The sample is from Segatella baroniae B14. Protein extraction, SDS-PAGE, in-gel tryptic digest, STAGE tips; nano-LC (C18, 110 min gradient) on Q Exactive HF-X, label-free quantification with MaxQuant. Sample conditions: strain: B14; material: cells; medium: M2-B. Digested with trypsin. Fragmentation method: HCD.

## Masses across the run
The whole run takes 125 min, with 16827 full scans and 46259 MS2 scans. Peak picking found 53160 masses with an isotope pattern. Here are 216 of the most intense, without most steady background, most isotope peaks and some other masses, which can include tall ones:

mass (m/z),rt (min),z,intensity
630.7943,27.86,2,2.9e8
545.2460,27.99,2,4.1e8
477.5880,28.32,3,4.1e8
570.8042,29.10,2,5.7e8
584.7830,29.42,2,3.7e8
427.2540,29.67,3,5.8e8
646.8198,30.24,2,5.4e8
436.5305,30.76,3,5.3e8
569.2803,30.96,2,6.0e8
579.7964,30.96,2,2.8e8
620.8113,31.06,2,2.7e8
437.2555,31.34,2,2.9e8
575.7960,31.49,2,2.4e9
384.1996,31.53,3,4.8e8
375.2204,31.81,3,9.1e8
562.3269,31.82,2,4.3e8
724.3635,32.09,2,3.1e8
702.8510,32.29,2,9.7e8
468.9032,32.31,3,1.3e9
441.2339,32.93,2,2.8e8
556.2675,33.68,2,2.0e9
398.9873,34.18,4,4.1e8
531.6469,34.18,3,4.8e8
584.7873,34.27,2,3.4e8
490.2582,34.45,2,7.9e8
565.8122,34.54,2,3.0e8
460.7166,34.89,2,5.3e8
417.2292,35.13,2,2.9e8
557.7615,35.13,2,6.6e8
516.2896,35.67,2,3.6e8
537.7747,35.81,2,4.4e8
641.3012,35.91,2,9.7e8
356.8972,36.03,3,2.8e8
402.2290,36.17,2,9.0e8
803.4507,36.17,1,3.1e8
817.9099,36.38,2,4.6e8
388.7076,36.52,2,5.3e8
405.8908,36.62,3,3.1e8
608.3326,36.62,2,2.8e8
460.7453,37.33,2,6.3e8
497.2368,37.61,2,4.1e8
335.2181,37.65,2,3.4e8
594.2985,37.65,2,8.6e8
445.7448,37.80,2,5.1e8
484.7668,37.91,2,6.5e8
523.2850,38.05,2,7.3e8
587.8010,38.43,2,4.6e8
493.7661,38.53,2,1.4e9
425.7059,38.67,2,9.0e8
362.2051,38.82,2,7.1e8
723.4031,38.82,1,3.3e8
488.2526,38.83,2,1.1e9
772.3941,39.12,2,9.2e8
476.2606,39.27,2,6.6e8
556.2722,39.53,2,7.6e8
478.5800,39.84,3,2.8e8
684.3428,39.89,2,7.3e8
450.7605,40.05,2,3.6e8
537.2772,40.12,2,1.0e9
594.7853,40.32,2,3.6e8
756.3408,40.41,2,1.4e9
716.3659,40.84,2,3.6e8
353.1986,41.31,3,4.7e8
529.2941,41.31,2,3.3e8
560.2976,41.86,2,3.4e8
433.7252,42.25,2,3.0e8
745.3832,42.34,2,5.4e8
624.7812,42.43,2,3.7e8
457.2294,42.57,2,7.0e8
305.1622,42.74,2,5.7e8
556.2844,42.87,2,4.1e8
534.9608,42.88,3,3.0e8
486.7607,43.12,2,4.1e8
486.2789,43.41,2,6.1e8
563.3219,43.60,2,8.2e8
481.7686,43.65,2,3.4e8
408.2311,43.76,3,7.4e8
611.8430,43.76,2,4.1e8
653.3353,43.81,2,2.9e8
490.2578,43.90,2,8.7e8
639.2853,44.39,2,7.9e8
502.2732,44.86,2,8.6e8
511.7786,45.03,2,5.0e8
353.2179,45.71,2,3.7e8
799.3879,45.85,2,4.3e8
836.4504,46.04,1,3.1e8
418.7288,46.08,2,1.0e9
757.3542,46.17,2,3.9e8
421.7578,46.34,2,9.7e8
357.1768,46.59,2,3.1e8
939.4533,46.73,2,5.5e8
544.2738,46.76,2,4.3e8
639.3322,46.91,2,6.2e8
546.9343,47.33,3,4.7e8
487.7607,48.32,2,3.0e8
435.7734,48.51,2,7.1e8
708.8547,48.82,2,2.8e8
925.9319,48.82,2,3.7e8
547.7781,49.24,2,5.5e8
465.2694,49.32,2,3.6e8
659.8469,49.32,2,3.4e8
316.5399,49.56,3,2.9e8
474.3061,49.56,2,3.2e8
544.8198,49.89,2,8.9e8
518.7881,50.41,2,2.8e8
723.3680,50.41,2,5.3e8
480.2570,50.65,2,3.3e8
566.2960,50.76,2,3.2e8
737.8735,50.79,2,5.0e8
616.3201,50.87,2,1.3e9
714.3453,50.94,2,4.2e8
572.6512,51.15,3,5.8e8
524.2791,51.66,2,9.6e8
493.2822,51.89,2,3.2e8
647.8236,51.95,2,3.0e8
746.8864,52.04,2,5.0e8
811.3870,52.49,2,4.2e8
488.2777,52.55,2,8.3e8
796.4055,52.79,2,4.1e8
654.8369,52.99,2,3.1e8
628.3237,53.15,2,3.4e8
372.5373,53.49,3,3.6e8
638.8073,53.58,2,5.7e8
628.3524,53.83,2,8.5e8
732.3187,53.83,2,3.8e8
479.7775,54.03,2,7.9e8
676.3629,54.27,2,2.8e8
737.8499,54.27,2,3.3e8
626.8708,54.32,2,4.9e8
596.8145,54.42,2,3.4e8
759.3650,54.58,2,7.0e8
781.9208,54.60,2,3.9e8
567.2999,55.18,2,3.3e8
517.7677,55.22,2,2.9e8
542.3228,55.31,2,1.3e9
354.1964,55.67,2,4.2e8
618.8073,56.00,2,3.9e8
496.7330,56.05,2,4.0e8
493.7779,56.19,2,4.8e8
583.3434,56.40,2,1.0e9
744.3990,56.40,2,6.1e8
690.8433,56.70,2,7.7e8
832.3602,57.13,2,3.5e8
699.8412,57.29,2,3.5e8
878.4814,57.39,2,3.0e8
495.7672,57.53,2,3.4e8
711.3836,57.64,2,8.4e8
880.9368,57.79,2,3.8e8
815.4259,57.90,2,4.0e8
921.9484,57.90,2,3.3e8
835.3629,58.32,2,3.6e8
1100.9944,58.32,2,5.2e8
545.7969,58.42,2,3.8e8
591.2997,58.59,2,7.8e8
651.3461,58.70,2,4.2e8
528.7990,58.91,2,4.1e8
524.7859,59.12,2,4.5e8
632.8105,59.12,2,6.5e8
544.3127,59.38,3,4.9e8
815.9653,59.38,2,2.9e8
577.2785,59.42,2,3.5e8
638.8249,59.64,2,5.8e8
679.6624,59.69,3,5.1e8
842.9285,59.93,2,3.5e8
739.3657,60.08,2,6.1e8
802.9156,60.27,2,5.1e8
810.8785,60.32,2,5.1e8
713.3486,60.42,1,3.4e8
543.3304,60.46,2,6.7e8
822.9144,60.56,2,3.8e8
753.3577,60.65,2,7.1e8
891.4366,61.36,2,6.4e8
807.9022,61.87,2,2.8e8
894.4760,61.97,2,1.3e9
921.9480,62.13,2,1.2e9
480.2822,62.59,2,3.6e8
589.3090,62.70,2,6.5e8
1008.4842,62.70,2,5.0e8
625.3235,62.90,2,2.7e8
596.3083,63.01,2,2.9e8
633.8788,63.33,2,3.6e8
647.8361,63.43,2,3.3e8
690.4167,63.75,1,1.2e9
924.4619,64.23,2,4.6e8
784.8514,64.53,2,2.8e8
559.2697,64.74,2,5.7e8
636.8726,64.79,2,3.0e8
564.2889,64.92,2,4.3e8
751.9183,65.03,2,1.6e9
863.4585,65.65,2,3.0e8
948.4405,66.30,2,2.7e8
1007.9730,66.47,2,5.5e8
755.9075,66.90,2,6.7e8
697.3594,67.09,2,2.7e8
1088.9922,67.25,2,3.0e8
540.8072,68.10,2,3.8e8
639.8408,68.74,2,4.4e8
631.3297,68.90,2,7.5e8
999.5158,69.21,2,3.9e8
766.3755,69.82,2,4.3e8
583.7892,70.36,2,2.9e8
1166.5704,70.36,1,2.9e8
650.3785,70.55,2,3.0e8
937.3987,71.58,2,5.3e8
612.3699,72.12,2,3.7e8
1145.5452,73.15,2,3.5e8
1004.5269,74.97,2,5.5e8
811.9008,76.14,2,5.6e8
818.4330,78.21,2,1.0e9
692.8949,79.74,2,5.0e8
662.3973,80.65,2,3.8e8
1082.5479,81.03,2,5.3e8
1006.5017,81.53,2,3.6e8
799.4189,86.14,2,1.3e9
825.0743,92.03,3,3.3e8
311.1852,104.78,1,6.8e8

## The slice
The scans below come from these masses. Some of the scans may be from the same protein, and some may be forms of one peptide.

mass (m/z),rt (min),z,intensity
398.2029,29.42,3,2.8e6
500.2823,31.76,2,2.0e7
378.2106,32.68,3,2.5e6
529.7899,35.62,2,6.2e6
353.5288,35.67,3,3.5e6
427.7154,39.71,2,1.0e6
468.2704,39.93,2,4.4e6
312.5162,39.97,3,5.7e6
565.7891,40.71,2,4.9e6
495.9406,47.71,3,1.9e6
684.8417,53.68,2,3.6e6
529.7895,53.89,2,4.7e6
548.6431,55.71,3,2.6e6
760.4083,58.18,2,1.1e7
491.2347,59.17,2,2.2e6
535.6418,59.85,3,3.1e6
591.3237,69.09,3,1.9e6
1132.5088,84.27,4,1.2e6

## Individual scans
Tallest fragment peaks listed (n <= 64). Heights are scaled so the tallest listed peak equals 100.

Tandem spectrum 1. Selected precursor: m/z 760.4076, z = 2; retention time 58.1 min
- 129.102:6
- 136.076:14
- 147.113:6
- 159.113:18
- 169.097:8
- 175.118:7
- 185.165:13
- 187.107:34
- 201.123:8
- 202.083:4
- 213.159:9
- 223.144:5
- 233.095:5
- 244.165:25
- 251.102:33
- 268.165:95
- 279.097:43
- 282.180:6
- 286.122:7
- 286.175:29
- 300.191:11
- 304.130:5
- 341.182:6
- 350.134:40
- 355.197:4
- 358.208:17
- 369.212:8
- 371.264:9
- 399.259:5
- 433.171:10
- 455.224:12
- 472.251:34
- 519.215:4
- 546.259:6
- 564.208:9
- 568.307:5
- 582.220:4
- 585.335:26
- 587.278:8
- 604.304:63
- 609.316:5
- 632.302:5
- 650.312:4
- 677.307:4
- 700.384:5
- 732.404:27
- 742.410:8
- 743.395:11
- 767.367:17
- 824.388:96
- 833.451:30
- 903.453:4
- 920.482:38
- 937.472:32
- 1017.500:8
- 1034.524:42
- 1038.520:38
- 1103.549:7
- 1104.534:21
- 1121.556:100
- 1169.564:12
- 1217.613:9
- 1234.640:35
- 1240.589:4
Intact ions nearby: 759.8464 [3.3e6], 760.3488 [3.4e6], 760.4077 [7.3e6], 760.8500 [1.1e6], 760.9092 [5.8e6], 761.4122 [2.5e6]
Annotation: 147.113 (y1) | 244.165 (y2) | 358.208 (y3) | 472.251 (y4) | 585.335 (y5) | 732.404 (y6) | 833.451 (y7) | 920.482 (y8) | 1034.524 (y9) | 1121.556 (y10) | 1234.640 (y11) | 187.107 (b2) | 286.175 (b3) | 399.259 (b4) | 129.102 (y1-H2O) | 341.182 (y3-NH3) | 455.224 (y4-NH3) | 568.307 (y5-NH3) | 903.453 (y8-NH3) | 1017.500 (y9-NH3) | 1103.549 (y10-H2O) | 1104.534 (y10-NH3) | 1217.613 (y11-NH3) | 609.316 (y11-NH3++) | 169.097 (b2-H2O) | 268.165 (b3-H2O) | 159.113 (a2) | 371.264 (a4) | 185.165 (internal-VL-CO) | 201.123 (internal-LS) | 202.083 (internal-SN) | 213.159 (internal-VL) | 282.180 (internal-SVL-H2O) | 300.191 (internal-SVL)
Matches:
* VSVLSNSTFINNPK (confidence 99%)
Likely interfering peptide: DYAMTIGYPGSTSR/2 at m/z 759.85, with 175.118 (y1) | 279.097 (b2) | 350.134 (b3) | 582.220 (b5) | 604.304 (y6) | 767.367 (y7) | 824.388 (y8) | 937.472 (y9) | 1038.520 (y10) | 1169.564 (y11) | 1240.589 (y12)

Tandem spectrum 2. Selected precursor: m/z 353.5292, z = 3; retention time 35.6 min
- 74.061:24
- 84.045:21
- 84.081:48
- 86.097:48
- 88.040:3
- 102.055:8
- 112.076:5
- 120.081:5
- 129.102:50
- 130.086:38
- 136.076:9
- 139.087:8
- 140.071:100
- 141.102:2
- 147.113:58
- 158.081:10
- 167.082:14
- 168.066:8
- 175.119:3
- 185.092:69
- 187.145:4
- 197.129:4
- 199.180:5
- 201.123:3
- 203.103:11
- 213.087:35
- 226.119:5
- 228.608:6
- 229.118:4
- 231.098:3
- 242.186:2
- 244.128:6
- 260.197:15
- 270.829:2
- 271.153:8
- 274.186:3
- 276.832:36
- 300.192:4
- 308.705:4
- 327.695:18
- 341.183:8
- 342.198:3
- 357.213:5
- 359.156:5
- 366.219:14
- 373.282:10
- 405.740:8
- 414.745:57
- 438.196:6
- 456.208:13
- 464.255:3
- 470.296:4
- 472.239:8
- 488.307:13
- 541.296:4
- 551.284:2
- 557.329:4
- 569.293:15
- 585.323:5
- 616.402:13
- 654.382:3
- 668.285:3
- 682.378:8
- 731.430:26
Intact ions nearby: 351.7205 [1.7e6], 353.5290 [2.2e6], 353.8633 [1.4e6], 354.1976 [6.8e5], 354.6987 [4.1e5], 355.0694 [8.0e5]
Annotation: 147.113 (y1) | 74.061 (y1++) | 260.197 (y2) | 373.282 (y3) | 187.145 (y3++) | 488.307 (y4) | 616.402 (y5) | 308.705 (y5++) | 731.430 (y6) | 366.219 (y6++) | 414.745 (y7++) | 276.832 (y7+++) | 231.098 (b2) | 129.102 (y1-H2O) | 130.086 (y1-NH3) | 242.186 (y2-H2O) | 470.296 (y4-H2O) | 300.192 (y5-NH3++) | 357.213 (y6-H2O++) | 405.740 (y7-H2O++) | 213.087 (b2-H2O) | 668.285 (b6-H2O) | 102.055 (a1) | 203.103 (a2) | 201.123 (internal-DL-CO) | 229.118 (internal-DL) | 244.128 (internal-DK) | 341.183 (internal-PDK) | 359.156 (internal-DKD) | 456.208 (internal-PDKD) | 472.239 (internal-DKDL) | 569.293 (internal-PDKDL) | 682.378 (internal-PDKDLI) | 84.045 (immonium E-H2O) | 84.081 (immonium K-NH3) | 86.097 (immonium L/I) | 88.040 (immonium D)
Matches:
* ETPDKDLIK (confidence 99%)

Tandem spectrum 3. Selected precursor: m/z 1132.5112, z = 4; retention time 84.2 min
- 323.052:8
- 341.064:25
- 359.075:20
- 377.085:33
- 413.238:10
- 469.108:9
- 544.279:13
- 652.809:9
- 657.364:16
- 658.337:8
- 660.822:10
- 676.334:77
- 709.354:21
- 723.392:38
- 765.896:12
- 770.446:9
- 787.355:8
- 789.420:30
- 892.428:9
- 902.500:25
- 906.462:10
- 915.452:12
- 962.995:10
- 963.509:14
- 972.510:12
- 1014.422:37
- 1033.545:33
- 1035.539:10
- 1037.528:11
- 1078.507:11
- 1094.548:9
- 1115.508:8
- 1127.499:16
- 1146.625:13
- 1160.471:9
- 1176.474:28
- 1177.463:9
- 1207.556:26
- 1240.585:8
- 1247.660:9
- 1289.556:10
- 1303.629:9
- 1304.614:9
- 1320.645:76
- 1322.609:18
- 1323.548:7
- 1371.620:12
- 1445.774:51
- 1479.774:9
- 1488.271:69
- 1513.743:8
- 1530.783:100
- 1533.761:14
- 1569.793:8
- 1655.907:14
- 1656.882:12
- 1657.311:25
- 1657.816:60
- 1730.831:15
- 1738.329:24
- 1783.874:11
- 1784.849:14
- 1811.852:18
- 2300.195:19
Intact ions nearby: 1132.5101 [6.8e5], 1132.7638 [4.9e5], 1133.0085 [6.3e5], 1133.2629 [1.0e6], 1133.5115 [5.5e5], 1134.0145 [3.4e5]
Annotation: -
Matches: none found

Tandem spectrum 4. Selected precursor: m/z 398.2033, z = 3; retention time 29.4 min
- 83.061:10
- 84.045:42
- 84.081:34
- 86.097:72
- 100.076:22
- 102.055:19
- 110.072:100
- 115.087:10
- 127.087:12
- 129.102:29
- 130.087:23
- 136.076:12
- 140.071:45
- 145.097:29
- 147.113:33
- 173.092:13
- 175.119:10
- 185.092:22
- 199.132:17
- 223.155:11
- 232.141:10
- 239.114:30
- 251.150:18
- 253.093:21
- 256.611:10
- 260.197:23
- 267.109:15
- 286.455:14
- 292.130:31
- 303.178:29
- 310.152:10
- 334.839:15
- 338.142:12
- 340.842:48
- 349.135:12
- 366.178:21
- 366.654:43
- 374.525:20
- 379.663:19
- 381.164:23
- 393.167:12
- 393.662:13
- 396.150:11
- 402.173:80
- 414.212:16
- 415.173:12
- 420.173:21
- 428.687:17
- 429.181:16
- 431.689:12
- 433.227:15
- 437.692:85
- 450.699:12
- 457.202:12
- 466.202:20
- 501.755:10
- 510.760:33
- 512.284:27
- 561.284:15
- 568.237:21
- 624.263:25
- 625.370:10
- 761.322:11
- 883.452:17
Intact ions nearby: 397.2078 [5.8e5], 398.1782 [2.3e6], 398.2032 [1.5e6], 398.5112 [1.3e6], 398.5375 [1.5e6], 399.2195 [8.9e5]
Annotation: 147.113 (y1) | 260.197 (y2) | 199.132 (y3++) | 512.284 (y4) | 625.370 (y5) | 883.452 (y7) | 510.760 (y8++) | 340.842 (y8+++) | 561.284 (y9++) | 374.525 (y9+++) | 173.092 (b2) | 310.152 (b3) | 568.237 (b5) | 129.102 (y1-H2O) | 130.087 (y1-NH3) | 433.227 (y7-H2O++) | 501.755 (y8-H2O++) | 145.097 (a2) | 366.178 (internal-LDH) | 396.150 (internal-HEE) | 84.045 (immonium E-H2O) | 84.081 (immonium K-NH3) | 86.097 (immonium L/I) | 102.055 (immonium E) | 110.072 (immonium H)
Matches:
* ATHEELDHIK (confidence 99%)

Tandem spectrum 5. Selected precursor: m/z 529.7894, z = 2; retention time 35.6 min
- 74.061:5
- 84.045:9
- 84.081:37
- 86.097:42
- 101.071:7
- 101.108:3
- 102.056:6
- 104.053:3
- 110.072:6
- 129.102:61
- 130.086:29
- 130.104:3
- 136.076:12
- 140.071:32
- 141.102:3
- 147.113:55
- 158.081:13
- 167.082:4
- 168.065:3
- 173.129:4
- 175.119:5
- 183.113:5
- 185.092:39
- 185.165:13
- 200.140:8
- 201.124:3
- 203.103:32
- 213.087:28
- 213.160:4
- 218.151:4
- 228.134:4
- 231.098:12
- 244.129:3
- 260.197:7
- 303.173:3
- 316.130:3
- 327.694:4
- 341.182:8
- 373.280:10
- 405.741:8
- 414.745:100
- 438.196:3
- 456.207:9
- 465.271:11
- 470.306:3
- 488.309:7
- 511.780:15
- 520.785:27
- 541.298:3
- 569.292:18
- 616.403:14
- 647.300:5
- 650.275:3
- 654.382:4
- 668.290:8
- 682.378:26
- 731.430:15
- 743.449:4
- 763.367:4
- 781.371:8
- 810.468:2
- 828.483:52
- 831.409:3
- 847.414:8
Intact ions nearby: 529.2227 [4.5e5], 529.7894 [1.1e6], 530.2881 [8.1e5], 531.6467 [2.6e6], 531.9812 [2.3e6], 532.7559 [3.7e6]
The same neutral mass as scan 2, at another charge and at about the same time. Shared peaks include that scan's b2, y1, y2, y3, y4, y5, y6 and y7++.
Annotation: 147.113 (y1) | 260.197 (y2) | 373.280 (y3) | 488.309 (y4) | 616.403 (y5) | 731.430 (y6) | 828.483 (y7) | 414.745 (y7++) | 465.271 (y8++) | 231.098 (b2) | 129.102 (y1-H2O) | 130.086 (y1-NH3) | 810.468 (y7-H2O) | 405.741 (y7-H2O++) | 213.087 (b2-H2O) | 668.290 (b6-H2O) | 781.371 (b7-H2O) | 102.056 (a1) | 203.103 (a2) | 520.785 (prec-H2O++) | 244.129 (internal-DK) | 341.182 (internal-PDK) | 456.207 (internal-PDKD) | 569.292 (internal-PDKDL) | 682.378 (internal-PDKDLI) | 74.061 (immonium T) | 84.045 (immonium E-H2O) | 84.081 (immonium K-NH3) | 86.097 (immonium L/I) | 101.108 (immonium K)
Matches:
* ETPDKDLIK (confidence 99%)

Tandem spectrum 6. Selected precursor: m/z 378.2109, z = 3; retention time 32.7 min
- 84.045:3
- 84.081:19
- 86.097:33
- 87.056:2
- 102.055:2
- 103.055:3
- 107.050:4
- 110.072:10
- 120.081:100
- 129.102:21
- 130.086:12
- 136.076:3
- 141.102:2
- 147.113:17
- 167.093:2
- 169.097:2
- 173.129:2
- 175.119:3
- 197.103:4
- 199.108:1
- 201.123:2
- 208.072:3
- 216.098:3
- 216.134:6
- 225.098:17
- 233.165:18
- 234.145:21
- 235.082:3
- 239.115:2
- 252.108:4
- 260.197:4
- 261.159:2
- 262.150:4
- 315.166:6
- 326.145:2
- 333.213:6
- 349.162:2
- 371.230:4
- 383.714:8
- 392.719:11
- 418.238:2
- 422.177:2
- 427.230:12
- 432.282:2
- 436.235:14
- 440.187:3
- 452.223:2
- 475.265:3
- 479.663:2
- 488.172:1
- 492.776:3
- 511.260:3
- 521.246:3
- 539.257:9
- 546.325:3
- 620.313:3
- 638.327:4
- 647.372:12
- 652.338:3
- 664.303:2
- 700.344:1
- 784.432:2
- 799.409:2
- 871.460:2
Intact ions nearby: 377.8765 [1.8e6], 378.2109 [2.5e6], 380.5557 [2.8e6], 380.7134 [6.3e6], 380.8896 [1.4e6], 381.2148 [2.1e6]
Annotation: 147.113 (y1) | 234.145 (y2) | 333.213 (y3) | 432.282 (y4) | 546.325 (y5) | 647.372 (y6) | 784.432 (y7) | 392.719 (y7++) | 262.150 (y7+++) | 871.460 (y8) | 436.235 (y8++) | 492.776 (y9++) | 261.159 (b2) | 700.344 (b6) | 799.409 (b7) | 129.102 (y1-H2O) | 130.086 (y1-NH3) | 216.134 (y2-H2O) | 383.714 (y7-H2O++) | 427.230 (y8-H2O++) | 233.165 (a2) | 173.129 (internal-IS-CO) | 197.103 (internal-SH-CO) | 201.123 (internal-IS) | 216.098 (internal-TN) | 225.098 (internal-SH) | 239.115 (internal-HT) | 315.166 (internal-TNV) | 326.145 (internal-SHT) | 440.187 (internal-SHTN) | 452.223 (internal-HTNV) | 84.081 (immonium K-NH3) | 86.097 (immonium L/I) | 87.056 (immonium N) | 110.072 (immonium H) | 120.081 (immonium F)
Matches:
* FISHTNVVSK picked at isotope +1 (confidence 99%)

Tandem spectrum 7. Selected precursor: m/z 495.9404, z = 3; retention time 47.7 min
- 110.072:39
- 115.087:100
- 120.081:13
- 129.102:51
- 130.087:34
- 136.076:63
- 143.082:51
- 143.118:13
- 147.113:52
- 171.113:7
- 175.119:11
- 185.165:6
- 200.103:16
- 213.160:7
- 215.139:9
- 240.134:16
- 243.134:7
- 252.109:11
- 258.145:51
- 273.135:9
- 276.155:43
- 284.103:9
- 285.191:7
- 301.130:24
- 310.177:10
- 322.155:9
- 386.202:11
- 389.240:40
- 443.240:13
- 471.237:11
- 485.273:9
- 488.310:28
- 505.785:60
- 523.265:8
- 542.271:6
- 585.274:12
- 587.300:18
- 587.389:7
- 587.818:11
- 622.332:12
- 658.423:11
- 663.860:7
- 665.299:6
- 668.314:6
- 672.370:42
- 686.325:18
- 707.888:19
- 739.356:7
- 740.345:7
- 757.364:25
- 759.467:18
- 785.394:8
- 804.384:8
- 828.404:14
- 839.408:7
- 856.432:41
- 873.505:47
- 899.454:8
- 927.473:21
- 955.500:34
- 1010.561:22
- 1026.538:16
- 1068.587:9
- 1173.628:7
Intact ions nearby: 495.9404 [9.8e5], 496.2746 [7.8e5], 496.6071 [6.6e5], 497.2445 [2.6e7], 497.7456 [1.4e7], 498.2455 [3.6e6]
Annotation: 147.113 (y1) | 276.155 (y2) | 389.240 (y3) | 488.310 (y4) | 759.467 (y7) | 873.505 (y8) | 1010.561 (y9) | 505.785 (y9++) | 1173.628 (y10) | 672.370 (y12++) | 707.888 (y13++) | 143.082 (b2) | 200.103 (b3) | 828.404 (b8) | 129.102 (y1-H2O) | 130.087 (y1-NH3) | 258.145 (y2-H2O) | 285.191 (y5-H2O++) | 663.860 (y12-NH3++) | 115.087 (a2) | 143.118 (internal-GL-CO) | 171.113 (internal-GL) | 185.165 (internal-VI-CO) | 213.160 (internal-VI) | 215.139 (internal-IE-CO) | 243.134 (internal-IE) | 252.109 (internal-HN) | 273.135 (internal-YH-CO) | 301.130 (internal-YH) | 386.202 (internal-NTAV) | 471.237 (internal-GLYH) | 110.072 (immonium H) | 136.076 (immonium Y)
Matches:
* AAGLYHNTAVVIEK (confidence 99%)

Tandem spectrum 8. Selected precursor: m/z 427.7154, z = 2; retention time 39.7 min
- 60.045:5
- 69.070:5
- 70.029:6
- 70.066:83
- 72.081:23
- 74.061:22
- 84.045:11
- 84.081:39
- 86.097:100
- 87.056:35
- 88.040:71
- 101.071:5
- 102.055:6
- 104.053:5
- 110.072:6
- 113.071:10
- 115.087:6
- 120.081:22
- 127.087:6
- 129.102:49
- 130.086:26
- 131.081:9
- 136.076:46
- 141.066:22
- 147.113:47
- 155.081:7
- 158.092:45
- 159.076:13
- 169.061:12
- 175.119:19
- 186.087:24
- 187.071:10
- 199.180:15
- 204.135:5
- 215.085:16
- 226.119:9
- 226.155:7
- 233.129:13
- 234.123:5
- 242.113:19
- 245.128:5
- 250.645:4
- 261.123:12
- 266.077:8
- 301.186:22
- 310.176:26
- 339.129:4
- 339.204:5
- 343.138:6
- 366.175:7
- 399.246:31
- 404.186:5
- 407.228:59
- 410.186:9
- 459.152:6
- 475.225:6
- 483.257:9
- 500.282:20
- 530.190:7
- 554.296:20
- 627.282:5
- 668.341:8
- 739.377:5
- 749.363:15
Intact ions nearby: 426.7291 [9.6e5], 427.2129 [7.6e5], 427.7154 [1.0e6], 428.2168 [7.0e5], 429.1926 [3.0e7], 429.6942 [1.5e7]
Annotation: 147.113 (y1) | 310.176 (y2) | 407.228 (y3) | 554.296 (y4) | 668.341 (y5) | 739.377 (y6) | 186.087 (b2) | 129.102 (y1-H2O) | 130.086 (y1-NH3) | 169.061 (b2-NH3) | 87.056 (a1) | 158.092 (a2) | 70.066 (immonium P) | 84.081 (immonium K-NH3) | 120.081 (immonium F) | 136.076 (immonium Y)
Matches:
* NANFPYK picked at isotope +1 (confidence 99%)

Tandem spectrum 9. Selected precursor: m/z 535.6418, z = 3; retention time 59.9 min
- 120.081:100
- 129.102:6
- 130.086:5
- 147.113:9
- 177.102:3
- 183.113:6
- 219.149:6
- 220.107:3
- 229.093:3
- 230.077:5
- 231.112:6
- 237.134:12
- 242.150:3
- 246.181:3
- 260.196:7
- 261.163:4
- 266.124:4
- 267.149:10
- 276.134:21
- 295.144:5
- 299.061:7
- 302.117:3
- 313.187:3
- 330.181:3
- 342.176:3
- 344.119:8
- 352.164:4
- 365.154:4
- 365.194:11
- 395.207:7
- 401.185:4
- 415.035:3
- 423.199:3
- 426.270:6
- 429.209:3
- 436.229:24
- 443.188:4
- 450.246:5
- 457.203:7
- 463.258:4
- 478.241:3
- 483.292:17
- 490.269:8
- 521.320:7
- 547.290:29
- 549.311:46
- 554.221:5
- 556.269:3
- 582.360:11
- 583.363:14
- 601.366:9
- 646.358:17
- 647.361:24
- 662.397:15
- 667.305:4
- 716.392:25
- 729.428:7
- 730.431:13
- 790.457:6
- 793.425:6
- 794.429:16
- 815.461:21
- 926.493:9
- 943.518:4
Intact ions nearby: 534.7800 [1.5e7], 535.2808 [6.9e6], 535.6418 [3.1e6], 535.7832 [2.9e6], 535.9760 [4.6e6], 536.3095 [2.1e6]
Annotation: 147.113 (y1) | 260.196 (y2) | 601.366 (y5) | 716.392 (y6) | 815.461 (y7) | 943.518 (y8) | 237.134 (b2) | 365.194 (b3) | 436.229 (b4) | 549.311 (b5) | 662.397 (b6) | 790.457 (b7) | 129.102 (y1-H2O) | 130.086 (y1-NH3) | 926.493 (y8-NH3) | 463.258 (y8-H2O++) | 521.320 (a5) | 313.187 (internal-QAL) | 342.176 (internal-NNI) | 344.119 (internal-DNN) | 426.270 (internal-QALL) | 443.188 (internal-VDNN) | 450.246 (internal-HQAL) | 457.203 (internal-QVDN)
Matches:
* VHQALLQVDNNILK (confidence 99%)
Likely interfering peptide: AGFFVGPM(+15.99)VK/2 at m/z 534.78, with 246.181 (y2) | 276.134 (b3) | 423.199 (b4) | 490.269 (y4) | 547.290 (y5) | 646.358 (y6) | 793.425 (y7)

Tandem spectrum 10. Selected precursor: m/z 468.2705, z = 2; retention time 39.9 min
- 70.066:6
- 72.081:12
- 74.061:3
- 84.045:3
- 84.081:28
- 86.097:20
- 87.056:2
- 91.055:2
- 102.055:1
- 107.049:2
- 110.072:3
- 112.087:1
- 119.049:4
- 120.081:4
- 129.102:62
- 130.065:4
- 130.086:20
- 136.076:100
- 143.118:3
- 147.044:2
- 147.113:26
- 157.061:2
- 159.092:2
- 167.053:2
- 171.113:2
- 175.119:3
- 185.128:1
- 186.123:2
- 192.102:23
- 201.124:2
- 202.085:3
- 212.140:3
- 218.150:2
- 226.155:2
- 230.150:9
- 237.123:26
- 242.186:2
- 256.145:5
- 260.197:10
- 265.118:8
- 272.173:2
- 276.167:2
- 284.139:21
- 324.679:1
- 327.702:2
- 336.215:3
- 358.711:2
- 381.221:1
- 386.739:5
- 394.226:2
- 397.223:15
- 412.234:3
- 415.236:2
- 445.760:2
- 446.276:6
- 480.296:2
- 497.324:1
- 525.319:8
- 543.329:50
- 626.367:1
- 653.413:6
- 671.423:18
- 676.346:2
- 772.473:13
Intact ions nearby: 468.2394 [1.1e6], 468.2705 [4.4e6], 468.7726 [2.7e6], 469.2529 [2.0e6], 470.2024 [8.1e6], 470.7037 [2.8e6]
Annotation: 147.113 (y1) | 260.197 (y2) | 446.276 (y3) | 543.329 (y4) | 671.423 (y5) | 336.215 (y5++) | 772.473 (y6) | 386.739 (y6++) | 265.118 (b2) | 676.346 (b5) | 129.102 (y1-H2O) | 130.086 (y1-NH3) | 242.186 (y2-H2O) | 525.319 (y4-H2O) | 327.702 (y5-NH3++) | 237.123 (a2) | 212.140 (internal-TK-H2O) | 226.155 (internal-KP) | 230.150 (internal-TK) | 256.145 (internal-PW-CO) | 284.139 (internal-PW) | 397.223 (internal-PWL) | 412.234 (internal-KPW) | 70.066 (immonium P) | 74.061 (immonium T) | 84.081 (immonium K-NH3) | 86.097 (immonium L/I) | 136.076 (immonium Y) | 159.092 (immonium W)
Matches:
* YTKPWLK (confidence 99%)

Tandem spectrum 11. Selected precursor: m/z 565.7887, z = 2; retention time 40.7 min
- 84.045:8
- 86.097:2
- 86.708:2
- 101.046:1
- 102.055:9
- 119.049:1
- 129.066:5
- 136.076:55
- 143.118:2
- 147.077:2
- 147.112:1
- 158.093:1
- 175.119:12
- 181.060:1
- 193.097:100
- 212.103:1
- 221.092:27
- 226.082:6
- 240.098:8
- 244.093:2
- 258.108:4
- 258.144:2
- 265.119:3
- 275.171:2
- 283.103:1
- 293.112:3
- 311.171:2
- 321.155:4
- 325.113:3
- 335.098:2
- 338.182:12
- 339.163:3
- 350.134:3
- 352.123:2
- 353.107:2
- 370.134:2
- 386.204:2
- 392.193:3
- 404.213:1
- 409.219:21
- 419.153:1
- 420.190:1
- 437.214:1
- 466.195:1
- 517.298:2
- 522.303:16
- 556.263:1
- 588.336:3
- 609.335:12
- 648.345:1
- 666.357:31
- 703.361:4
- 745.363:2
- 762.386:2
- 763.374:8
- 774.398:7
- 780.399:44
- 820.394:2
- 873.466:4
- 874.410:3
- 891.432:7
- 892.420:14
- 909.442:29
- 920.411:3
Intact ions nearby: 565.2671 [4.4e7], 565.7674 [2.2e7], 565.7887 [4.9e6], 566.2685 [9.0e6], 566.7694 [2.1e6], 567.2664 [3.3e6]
Annotation: 147.112 (y1) | 275.171 (y2) | 404.213 (y3) | 517.298 (y4) | 588.336 (y5) | 703.361 (y6) | 774.398 (y7) | 873.466 (y8) | 258.108 (b2) | 258.144 (y2-NH3) | 386.204 (y3-H2O) | 240.098 (b2-H2O) | 339.163 (b3-H2O) | 102.055 (a1) | 84.045 (immonium E-H2O) | 86.097 (immonium L/I)
Matches:
* EQVADALEQK (confidence 90%)
Likely interfering peptide: GYENGSLAYR/2 at m/z 565.27, with 175.119 (y1) | 221.092 (b2) | 338.182 (y2) | 350.134 (b3) | 409.219 (y3) | 522.303 (y4) | 609.335 (y5) | 666.357 (y6) | 780.399 (y7) | 909.442 (y8)

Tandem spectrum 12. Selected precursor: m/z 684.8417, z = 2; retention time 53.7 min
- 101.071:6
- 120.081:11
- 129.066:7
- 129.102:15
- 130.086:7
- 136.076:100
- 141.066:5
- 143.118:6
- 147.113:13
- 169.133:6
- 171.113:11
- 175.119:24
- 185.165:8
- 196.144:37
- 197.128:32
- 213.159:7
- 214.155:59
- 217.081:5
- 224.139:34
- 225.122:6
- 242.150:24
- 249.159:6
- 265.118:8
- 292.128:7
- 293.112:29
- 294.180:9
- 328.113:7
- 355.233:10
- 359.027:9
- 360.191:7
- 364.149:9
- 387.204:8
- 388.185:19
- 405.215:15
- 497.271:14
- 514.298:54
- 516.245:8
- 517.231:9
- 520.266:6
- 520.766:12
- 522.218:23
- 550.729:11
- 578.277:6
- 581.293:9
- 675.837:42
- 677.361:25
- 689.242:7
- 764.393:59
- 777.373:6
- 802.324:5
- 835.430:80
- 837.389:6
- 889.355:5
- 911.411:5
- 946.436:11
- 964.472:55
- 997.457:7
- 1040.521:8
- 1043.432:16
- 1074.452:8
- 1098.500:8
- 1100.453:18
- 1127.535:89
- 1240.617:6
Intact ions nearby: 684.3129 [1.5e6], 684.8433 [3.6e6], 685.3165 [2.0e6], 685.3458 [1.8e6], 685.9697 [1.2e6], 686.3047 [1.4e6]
Annotation: 175.119 (y1) | 514.298 (y4) | 677.361 (y5) | 764.393 (y6) | 835.430 (y7) | 964.472 (y8) | 1127.535 (y9) | 1240.617 (y10) | 242.150 (b2) | 405.215 (b3) | 497.271 (y4-NH3) | 224.139 (b2-H2O) | 225.122 (b2-NH3) | 387.204 (b3-H2O) | 388.185 (b3-NH3) | 516.245 (b4-H2O) | 517.231 (b4-NH3) | 101.071 (a1) | 214.155 (a2) | 675.837 (prec-H2O++) | 265.118 (internal-YE-CO) | 293.112 (internal-YE) | 364.149 (internal-YEA) | 136.076 (immonium Y)
Matches:
* QLYEASYPIER (confidence 99%)

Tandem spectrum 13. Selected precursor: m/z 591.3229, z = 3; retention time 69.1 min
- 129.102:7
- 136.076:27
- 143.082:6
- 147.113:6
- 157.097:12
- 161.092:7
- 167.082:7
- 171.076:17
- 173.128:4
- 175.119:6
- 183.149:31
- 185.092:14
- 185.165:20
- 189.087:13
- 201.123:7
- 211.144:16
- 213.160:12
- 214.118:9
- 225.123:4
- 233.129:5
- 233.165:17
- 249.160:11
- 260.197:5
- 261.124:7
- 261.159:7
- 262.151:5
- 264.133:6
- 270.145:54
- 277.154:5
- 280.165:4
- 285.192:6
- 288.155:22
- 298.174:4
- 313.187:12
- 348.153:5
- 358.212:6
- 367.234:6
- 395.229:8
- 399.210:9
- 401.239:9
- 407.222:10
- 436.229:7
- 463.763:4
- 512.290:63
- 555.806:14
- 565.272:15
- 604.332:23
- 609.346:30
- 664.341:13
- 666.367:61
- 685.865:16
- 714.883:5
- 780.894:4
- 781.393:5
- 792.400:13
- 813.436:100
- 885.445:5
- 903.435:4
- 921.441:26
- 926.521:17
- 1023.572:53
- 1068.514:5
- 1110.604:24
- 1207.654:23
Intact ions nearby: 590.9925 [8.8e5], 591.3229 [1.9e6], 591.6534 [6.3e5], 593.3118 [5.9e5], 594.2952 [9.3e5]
Annotation: 175.119 (y1) | 262.151 (y2) | 399.210 (y3) | 512.290 (y4) | 609.346 (y5) | 666.367 (y6) | 813.436 (y7) | 407.222 (y7++) | 926.521 (y8) | 463.763 (y8++) | 1023.572 (y9) | 1110.604 (y10) | 555.806 (y10++) | 1207.654 (y11) | 604.332 (y11++) | 685.865 (y12++) | 189.087 (b2) | 288.155 (b3) | 401.239 (b4) | 171.076 (b2-H2O) | 270.145 (b3-H2O) | 161.092 (a2) | 157.097 (internal-PS-CO) | 167.082 (internal-PS-H2O) | 173.128 (internal-TV-CO) | 183.149 (internal-PI-CO) | 185.092 (internal-PS) | 185.165 (internal-VL-CO) | 201.123 (internal-TV) | 211.144 (internal-PI) | 213.160 (internal-VL) | 233.129 (internal-YP-CO) | 233.165 (internal-IF-CO) | 249.160 (internal-LY-CO) | 261.124 (internal-YP) | 261.159 (internal-IF) | 277.154 (internal-LY) | 280.165 (internal-SPI-H2O) | 298.174 (internal-SPI) | 348.153 (internal-YPS) | 358.212 (internal-PIF) | 395.229 (internal-PSPI) | 136.076 (immonium Y)
Matches:
* STVLYPSPIFGPIHSR picked at isotope +1 (confidence 99%)

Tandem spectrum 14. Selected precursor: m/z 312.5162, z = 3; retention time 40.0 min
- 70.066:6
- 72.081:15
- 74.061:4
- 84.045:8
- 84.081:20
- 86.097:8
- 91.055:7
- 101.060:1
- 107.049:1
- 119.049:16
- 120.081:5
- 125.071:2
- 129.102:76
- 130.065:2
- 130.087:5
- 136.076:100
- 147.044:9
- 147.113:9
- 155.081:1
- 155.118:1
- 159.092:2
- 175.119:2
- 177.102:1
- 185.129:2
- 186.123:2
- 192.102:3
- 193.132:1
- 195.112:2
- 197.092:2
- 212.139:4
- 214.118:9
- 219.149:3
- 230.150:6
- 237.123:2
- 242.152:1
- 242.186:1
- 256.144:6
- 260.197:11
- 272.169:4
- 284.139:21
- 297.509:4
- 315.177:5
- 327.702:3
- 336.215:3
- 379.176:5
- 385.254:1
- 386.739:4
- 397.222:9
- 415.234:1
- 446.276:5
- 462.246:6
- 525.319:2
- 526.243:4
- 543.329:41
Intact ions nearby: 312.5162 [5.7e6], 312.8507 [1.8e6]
The same neutral mass as scan 10, in a different charge state and at about the same time. The peaks in common include scan 10's y1, y2, y3, y4, y5++ and y6++.
Annotation: 147.113 (y1) | 74.061 (y1++) | 260.197 (y2) | 446.276 (y3) | 543.329 (y4) | 272.169 (y4++) | 336.215 (y5++) | 386.739 (y6++) | 129.102 (y1-H2O) | 130.087 (y1-NH3) | 242.186 (y2-H2O) | 525.319 (y4-H2O) | 327.702 (y5-NH3++) | 237.123 (a2) | 212.139 (internal-TK-H2O) | 230.150 (internal-TK) | 256.144 (internal-PW-CO) | 284.139 (internal-PW) | 397.222 (internal-PWL) | 70.066 (immonium P) | 84.081 (immonium K-NH3) | 86.097 (immonium L/I) | 136.076 (immonium Y) | 159.092 (immonium W)
Matches:
* YTKPWLK (confidence 99%)

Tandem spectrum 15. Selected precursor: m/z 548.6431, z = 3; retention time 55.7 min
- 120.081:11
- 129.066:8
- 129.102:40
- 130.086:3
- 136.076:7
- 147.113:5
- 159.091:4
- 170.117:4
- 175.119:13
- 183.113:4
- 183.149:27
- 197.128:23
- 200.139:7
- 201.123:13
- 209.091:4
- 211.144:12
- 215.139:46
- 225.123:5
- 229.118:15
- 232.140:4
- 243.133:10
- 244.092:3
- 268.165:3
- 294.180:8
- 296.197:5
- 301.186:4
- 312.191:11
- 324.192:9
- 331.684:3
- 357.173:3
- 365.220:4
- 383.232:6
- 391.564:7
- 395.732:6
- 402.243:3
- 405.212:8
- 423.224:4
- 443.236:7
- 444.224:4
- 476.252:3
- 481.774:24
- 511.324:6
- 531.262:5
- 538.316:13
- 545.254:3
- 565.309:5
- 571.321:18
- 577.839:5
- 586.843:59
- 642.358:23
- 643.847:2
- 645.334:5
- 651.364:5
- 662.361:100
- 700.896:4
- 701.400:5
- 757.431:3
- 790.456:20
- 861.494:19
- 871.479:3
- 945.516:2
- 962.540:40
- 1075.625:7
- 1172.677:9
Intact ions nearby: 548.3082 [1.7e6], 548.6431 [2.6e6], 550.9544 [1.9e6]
Annotation: 175.119 (y1) | 402.243 (y3) | 565.309 (y4) | 662.361 (y5) | 331.684 (y5++) | 790.456 (y6) | 395.732 (y6++) | 861.494 (y7) | 962.540 (y8) | 481.774 (y8++) | 1075.625 (y9) | 538.316 (y9++) | 1172.677 (y10) | 586.843 (y10++) | 651.364 (y11++) | 700.896 (y12++) | 243.133 (b2) | 645.334 (y5-NH3) | 945.516 (y8-NH3) | 577.839 (y10-H2O++) | 642.358 (y11-H2O++) | 225.123 (b2-H2O) | 324.192 (b3-H2O) | 215.139 (a2) | 183.149 (internal-PI-CO) | 200.139 (internal-AK) | 201.123 (internal-VE-CO) | 211.144 (internal-PI) | 229.118 (internal-VE) | 294.180 (internal-PIT-H2O) | 301.186 (internal-TAK) | 312.191 (internal-PIT) | 383.232 (internal-PITA) | 511.324 (internal-PITAK) | 136.076 (immonium Y) | 701.400 (y12++ 13C)
Matches:
* EIVEPITAKPYLNR picked at isotope +1 (confidence 99%)

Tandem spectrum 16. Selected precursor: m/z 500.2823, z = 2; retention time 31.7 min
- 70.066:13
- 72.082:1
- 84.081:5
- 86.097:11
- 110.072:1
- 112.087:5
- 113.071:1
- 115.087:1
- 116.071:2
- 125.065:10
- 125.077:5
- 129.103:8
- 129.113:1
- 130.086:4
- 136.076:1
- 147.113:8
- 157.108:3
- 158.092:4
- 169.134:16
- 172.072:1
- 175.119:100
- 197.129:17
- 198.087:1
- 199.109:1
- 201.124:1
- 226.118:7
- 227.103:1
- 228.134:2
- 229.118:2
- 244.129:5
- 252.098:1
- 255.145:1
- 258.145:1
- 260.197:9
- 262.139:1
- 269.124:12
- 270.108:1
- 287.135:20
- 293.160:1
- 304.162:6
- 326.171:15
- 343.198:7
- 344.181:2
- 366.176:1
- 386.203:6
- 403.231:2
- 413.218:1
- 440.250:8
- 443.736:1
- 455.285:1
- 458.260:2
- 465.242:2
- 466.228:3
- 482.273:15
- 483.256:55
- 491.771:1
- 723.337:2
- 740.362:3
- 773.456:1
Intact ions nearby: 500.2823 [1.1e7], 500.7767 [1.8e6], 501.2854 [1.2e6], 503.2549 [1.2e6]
Annotation: -
Matches: unassigned

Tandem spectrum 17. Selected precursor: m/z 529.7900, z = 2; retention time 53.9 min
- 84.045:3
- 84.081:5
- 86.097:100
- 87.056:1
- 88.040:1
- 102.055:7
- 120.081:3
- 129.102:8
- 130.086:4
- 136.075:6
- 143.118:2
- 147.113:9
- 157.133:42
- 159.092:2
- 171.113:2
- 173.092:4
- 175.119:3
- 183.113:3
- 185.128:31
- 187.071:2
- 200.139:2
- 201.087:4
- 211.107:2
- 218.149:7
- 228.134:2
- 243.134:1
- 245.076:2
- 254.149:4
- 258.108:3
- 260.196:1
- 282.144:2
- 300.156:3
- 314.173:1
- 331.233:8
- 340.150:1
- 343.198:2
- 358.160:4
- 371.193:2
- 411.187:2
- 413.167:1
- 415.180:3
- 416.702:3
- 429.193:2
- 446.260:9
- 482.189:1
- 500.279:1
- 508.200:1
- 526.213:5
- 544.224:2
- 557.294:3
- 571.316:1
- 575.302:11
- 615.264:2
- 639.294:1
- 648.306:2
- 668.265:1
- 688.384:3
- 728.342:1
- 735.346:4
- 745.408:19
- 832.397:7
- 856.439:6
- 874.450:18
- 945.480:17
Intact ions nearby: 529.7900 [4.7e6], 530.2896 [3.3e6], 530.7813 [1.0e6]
Annotation: 147.113 (y1) | 218.149 (y2) | 331.233 (y3) | 446.260 (y4) | 575.302 (y5) | 688.384 (y6) | 745.408 (y7) | 874.450 (y8) | 945.480 (y9) | 185.128 (b2) | 314.173 (b3) | 371.193 (b4) | 728.342 (b7) | 129.102 (y1-H2O) | 130.086 (y1-NH3) | 200.139 (y2-H2O) | 557.294 (y5-H2O) | 856.439 (y8-H2O) | 157.133 (a2) | 343.198 (a4) | 143.118 (internal-GI-CO) | 171.113 (internal-GI) | 173.092 (internal-AE-CO) | 187.071 (internal-EG) | 201.087 (internal-AE) | 243.134 (internal-IE) | 245.076 (internal-ED) | 258.108 (internal-AEG) | 282.144 (internal-EGI-H2O) | 300.156 (internal-EGI) | 340.150 (internal-IED-H2O) | 358.160 (internal-IED) | 415.180 (internal-GIED) | 84.045 (immonium E-H2O) | 84.081 (immonium K-NH3) | 86.097 (immonium L/I) | 88.040 (immonium D) | 102.055 (immonium E)
Matches:
* LAEGIEDLAK (confidence 99%)

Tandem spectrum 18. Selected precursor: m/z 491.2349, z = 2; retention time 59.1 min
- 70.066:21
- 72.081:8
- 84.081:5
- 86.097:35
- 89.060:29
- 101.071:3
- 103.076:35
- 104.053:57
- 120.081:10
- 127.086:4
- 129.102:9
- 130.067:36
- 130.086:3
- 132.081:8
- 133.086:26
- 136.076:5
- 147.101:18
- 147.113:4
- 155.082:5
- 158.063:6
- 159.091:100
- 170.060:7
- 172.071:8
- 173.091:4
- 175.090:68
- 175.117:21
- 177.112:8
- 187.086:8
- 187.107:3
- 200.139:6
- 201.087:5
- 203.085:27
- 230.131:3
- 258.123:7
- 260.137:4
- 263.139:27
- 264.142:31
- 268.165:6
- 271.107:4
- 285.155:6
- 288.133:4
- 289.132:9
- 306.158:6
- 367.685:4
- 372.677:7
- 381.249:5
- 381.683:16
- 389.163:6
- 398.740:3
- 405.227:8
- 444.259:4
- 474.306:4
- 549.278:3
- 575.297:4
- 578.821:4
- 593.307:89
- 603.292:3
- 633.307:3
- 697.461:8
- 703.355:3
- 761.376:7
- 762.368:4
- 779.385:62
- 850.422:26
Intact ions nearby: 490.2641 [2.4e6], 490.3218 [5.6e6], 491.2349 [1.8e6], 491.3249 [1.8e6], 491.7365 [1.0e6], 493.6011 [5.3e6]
Annotation: 175.117 (y1) | 306.158 (y2) | 405.227 (y3) | 593.307 (y5) | 779.385 (y6) | 850.422 (y7) | 203.085 (b2) | 389.163 (b3) | 289.132 (y2-NH3) | 575.297 (y5-H2O) | 761.376 (y6-H2O) | 381.683 (y6-NH3++) | 175.090 (a2) | 187.107 (internal-SV) | 230.131 (internal-AW-CO) | 258.123 (internal-AW) | 260.137 (internal-WT-CO) | 288.133 (internal-WT) | 72.081 (immonium V) | 104.053 (immonium M) | 159.091 (immonium W)
Matches:
* MAWTSVMR (confidence 99%)

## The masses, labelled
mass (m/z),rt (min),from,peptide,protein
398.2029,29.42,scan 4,ATHEELDHIK,SAM family protein (D8DVR8)
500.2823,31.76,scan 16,unlabelled,-
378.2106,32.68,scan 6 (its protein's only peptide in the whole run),FISHTNVVSK picked at isotope +1,Peptidase M15C domain-containing protein (D8DWE0) (rests on one peptide)
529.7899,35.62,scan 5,ETPDKDLIK,SAM family protein (D8DVR8)
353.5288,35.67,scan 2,ETPDKDLIK,SAM family protein (D8DVR8)
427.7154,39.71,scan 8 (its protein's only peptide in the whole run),NANFPYK picked at isotope +1,Peptidase M15C domain-containing protein (D8DWE0) (rests on one peptide)
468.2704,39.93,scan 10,YTKPWLK,SAM family protein (D8DVR8)
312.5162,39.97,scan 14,YTKPWLK,SAM family protein (D8DVR8)
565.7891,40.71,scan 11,EQVADALEQK,SAM family protein (D8DVR8)
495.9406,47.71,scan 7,AAGLYHNTAVVIEK,"Hydrolase, carbon-nitrogen family (D8DUY8)"
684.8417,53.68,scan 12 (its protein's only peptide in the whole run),QLYEASYPIER,Peptidase M15C domain-containing protein (D8DWE0) (rests on one peptide)
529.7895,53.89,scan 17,LAEGIEDLAK,"Hydrolase, carbon-nitrogen family (D8DUY8)"
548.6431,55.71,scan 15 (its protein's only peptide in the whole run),EIVEPITAKPYLNR picked at isotope +1,Peptidase M15C domain-containing protein (D8DWE0) (rests on one peptide)
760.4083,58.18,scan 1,VSVLSNSTFINNPK,SAM family protein (D8DVR8)
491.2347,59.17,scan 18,MAWTSVMR,"Hydrolase, carbon-nitrogen family (D8DUY8)"
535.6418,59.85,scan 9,VHQALLQVDNNILK,SAM family protein (D8DVR8)
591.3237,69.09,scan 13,STVLYPSPIFGPIHSR picked at isotope +1,SAM family protein (D8DVR8)
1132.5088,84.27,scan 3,unlabelled,-

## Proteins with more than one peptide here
- Scans 1, 2, 4, 5, 9, 10, 11, 13 and 14: 7 peptides of SAM family protein (PBR_1676, D8DVR8, Segatella baroniae). These scans cover residues 2-17, 60-69, 117-144, 203-209 and 227-245 of its 259 residues.
- Scans 6, 8, 12 and 15: 4 peptides of Peptidase M15C domain-containing protein (PBR_1970, D8DWE0, Segatella baroniae). These scans cover residues 52-62, 89-98 and 123-143 of its 176 residues.
- Scans 7, 17 and 18: 3 peptides of Hydrolase, carbon-nitrogen family (PBR_1894, D8DUY8, Segatella baroniae). These scans cover residues 24-33, 93-106 and 195-202 of its 294 residues.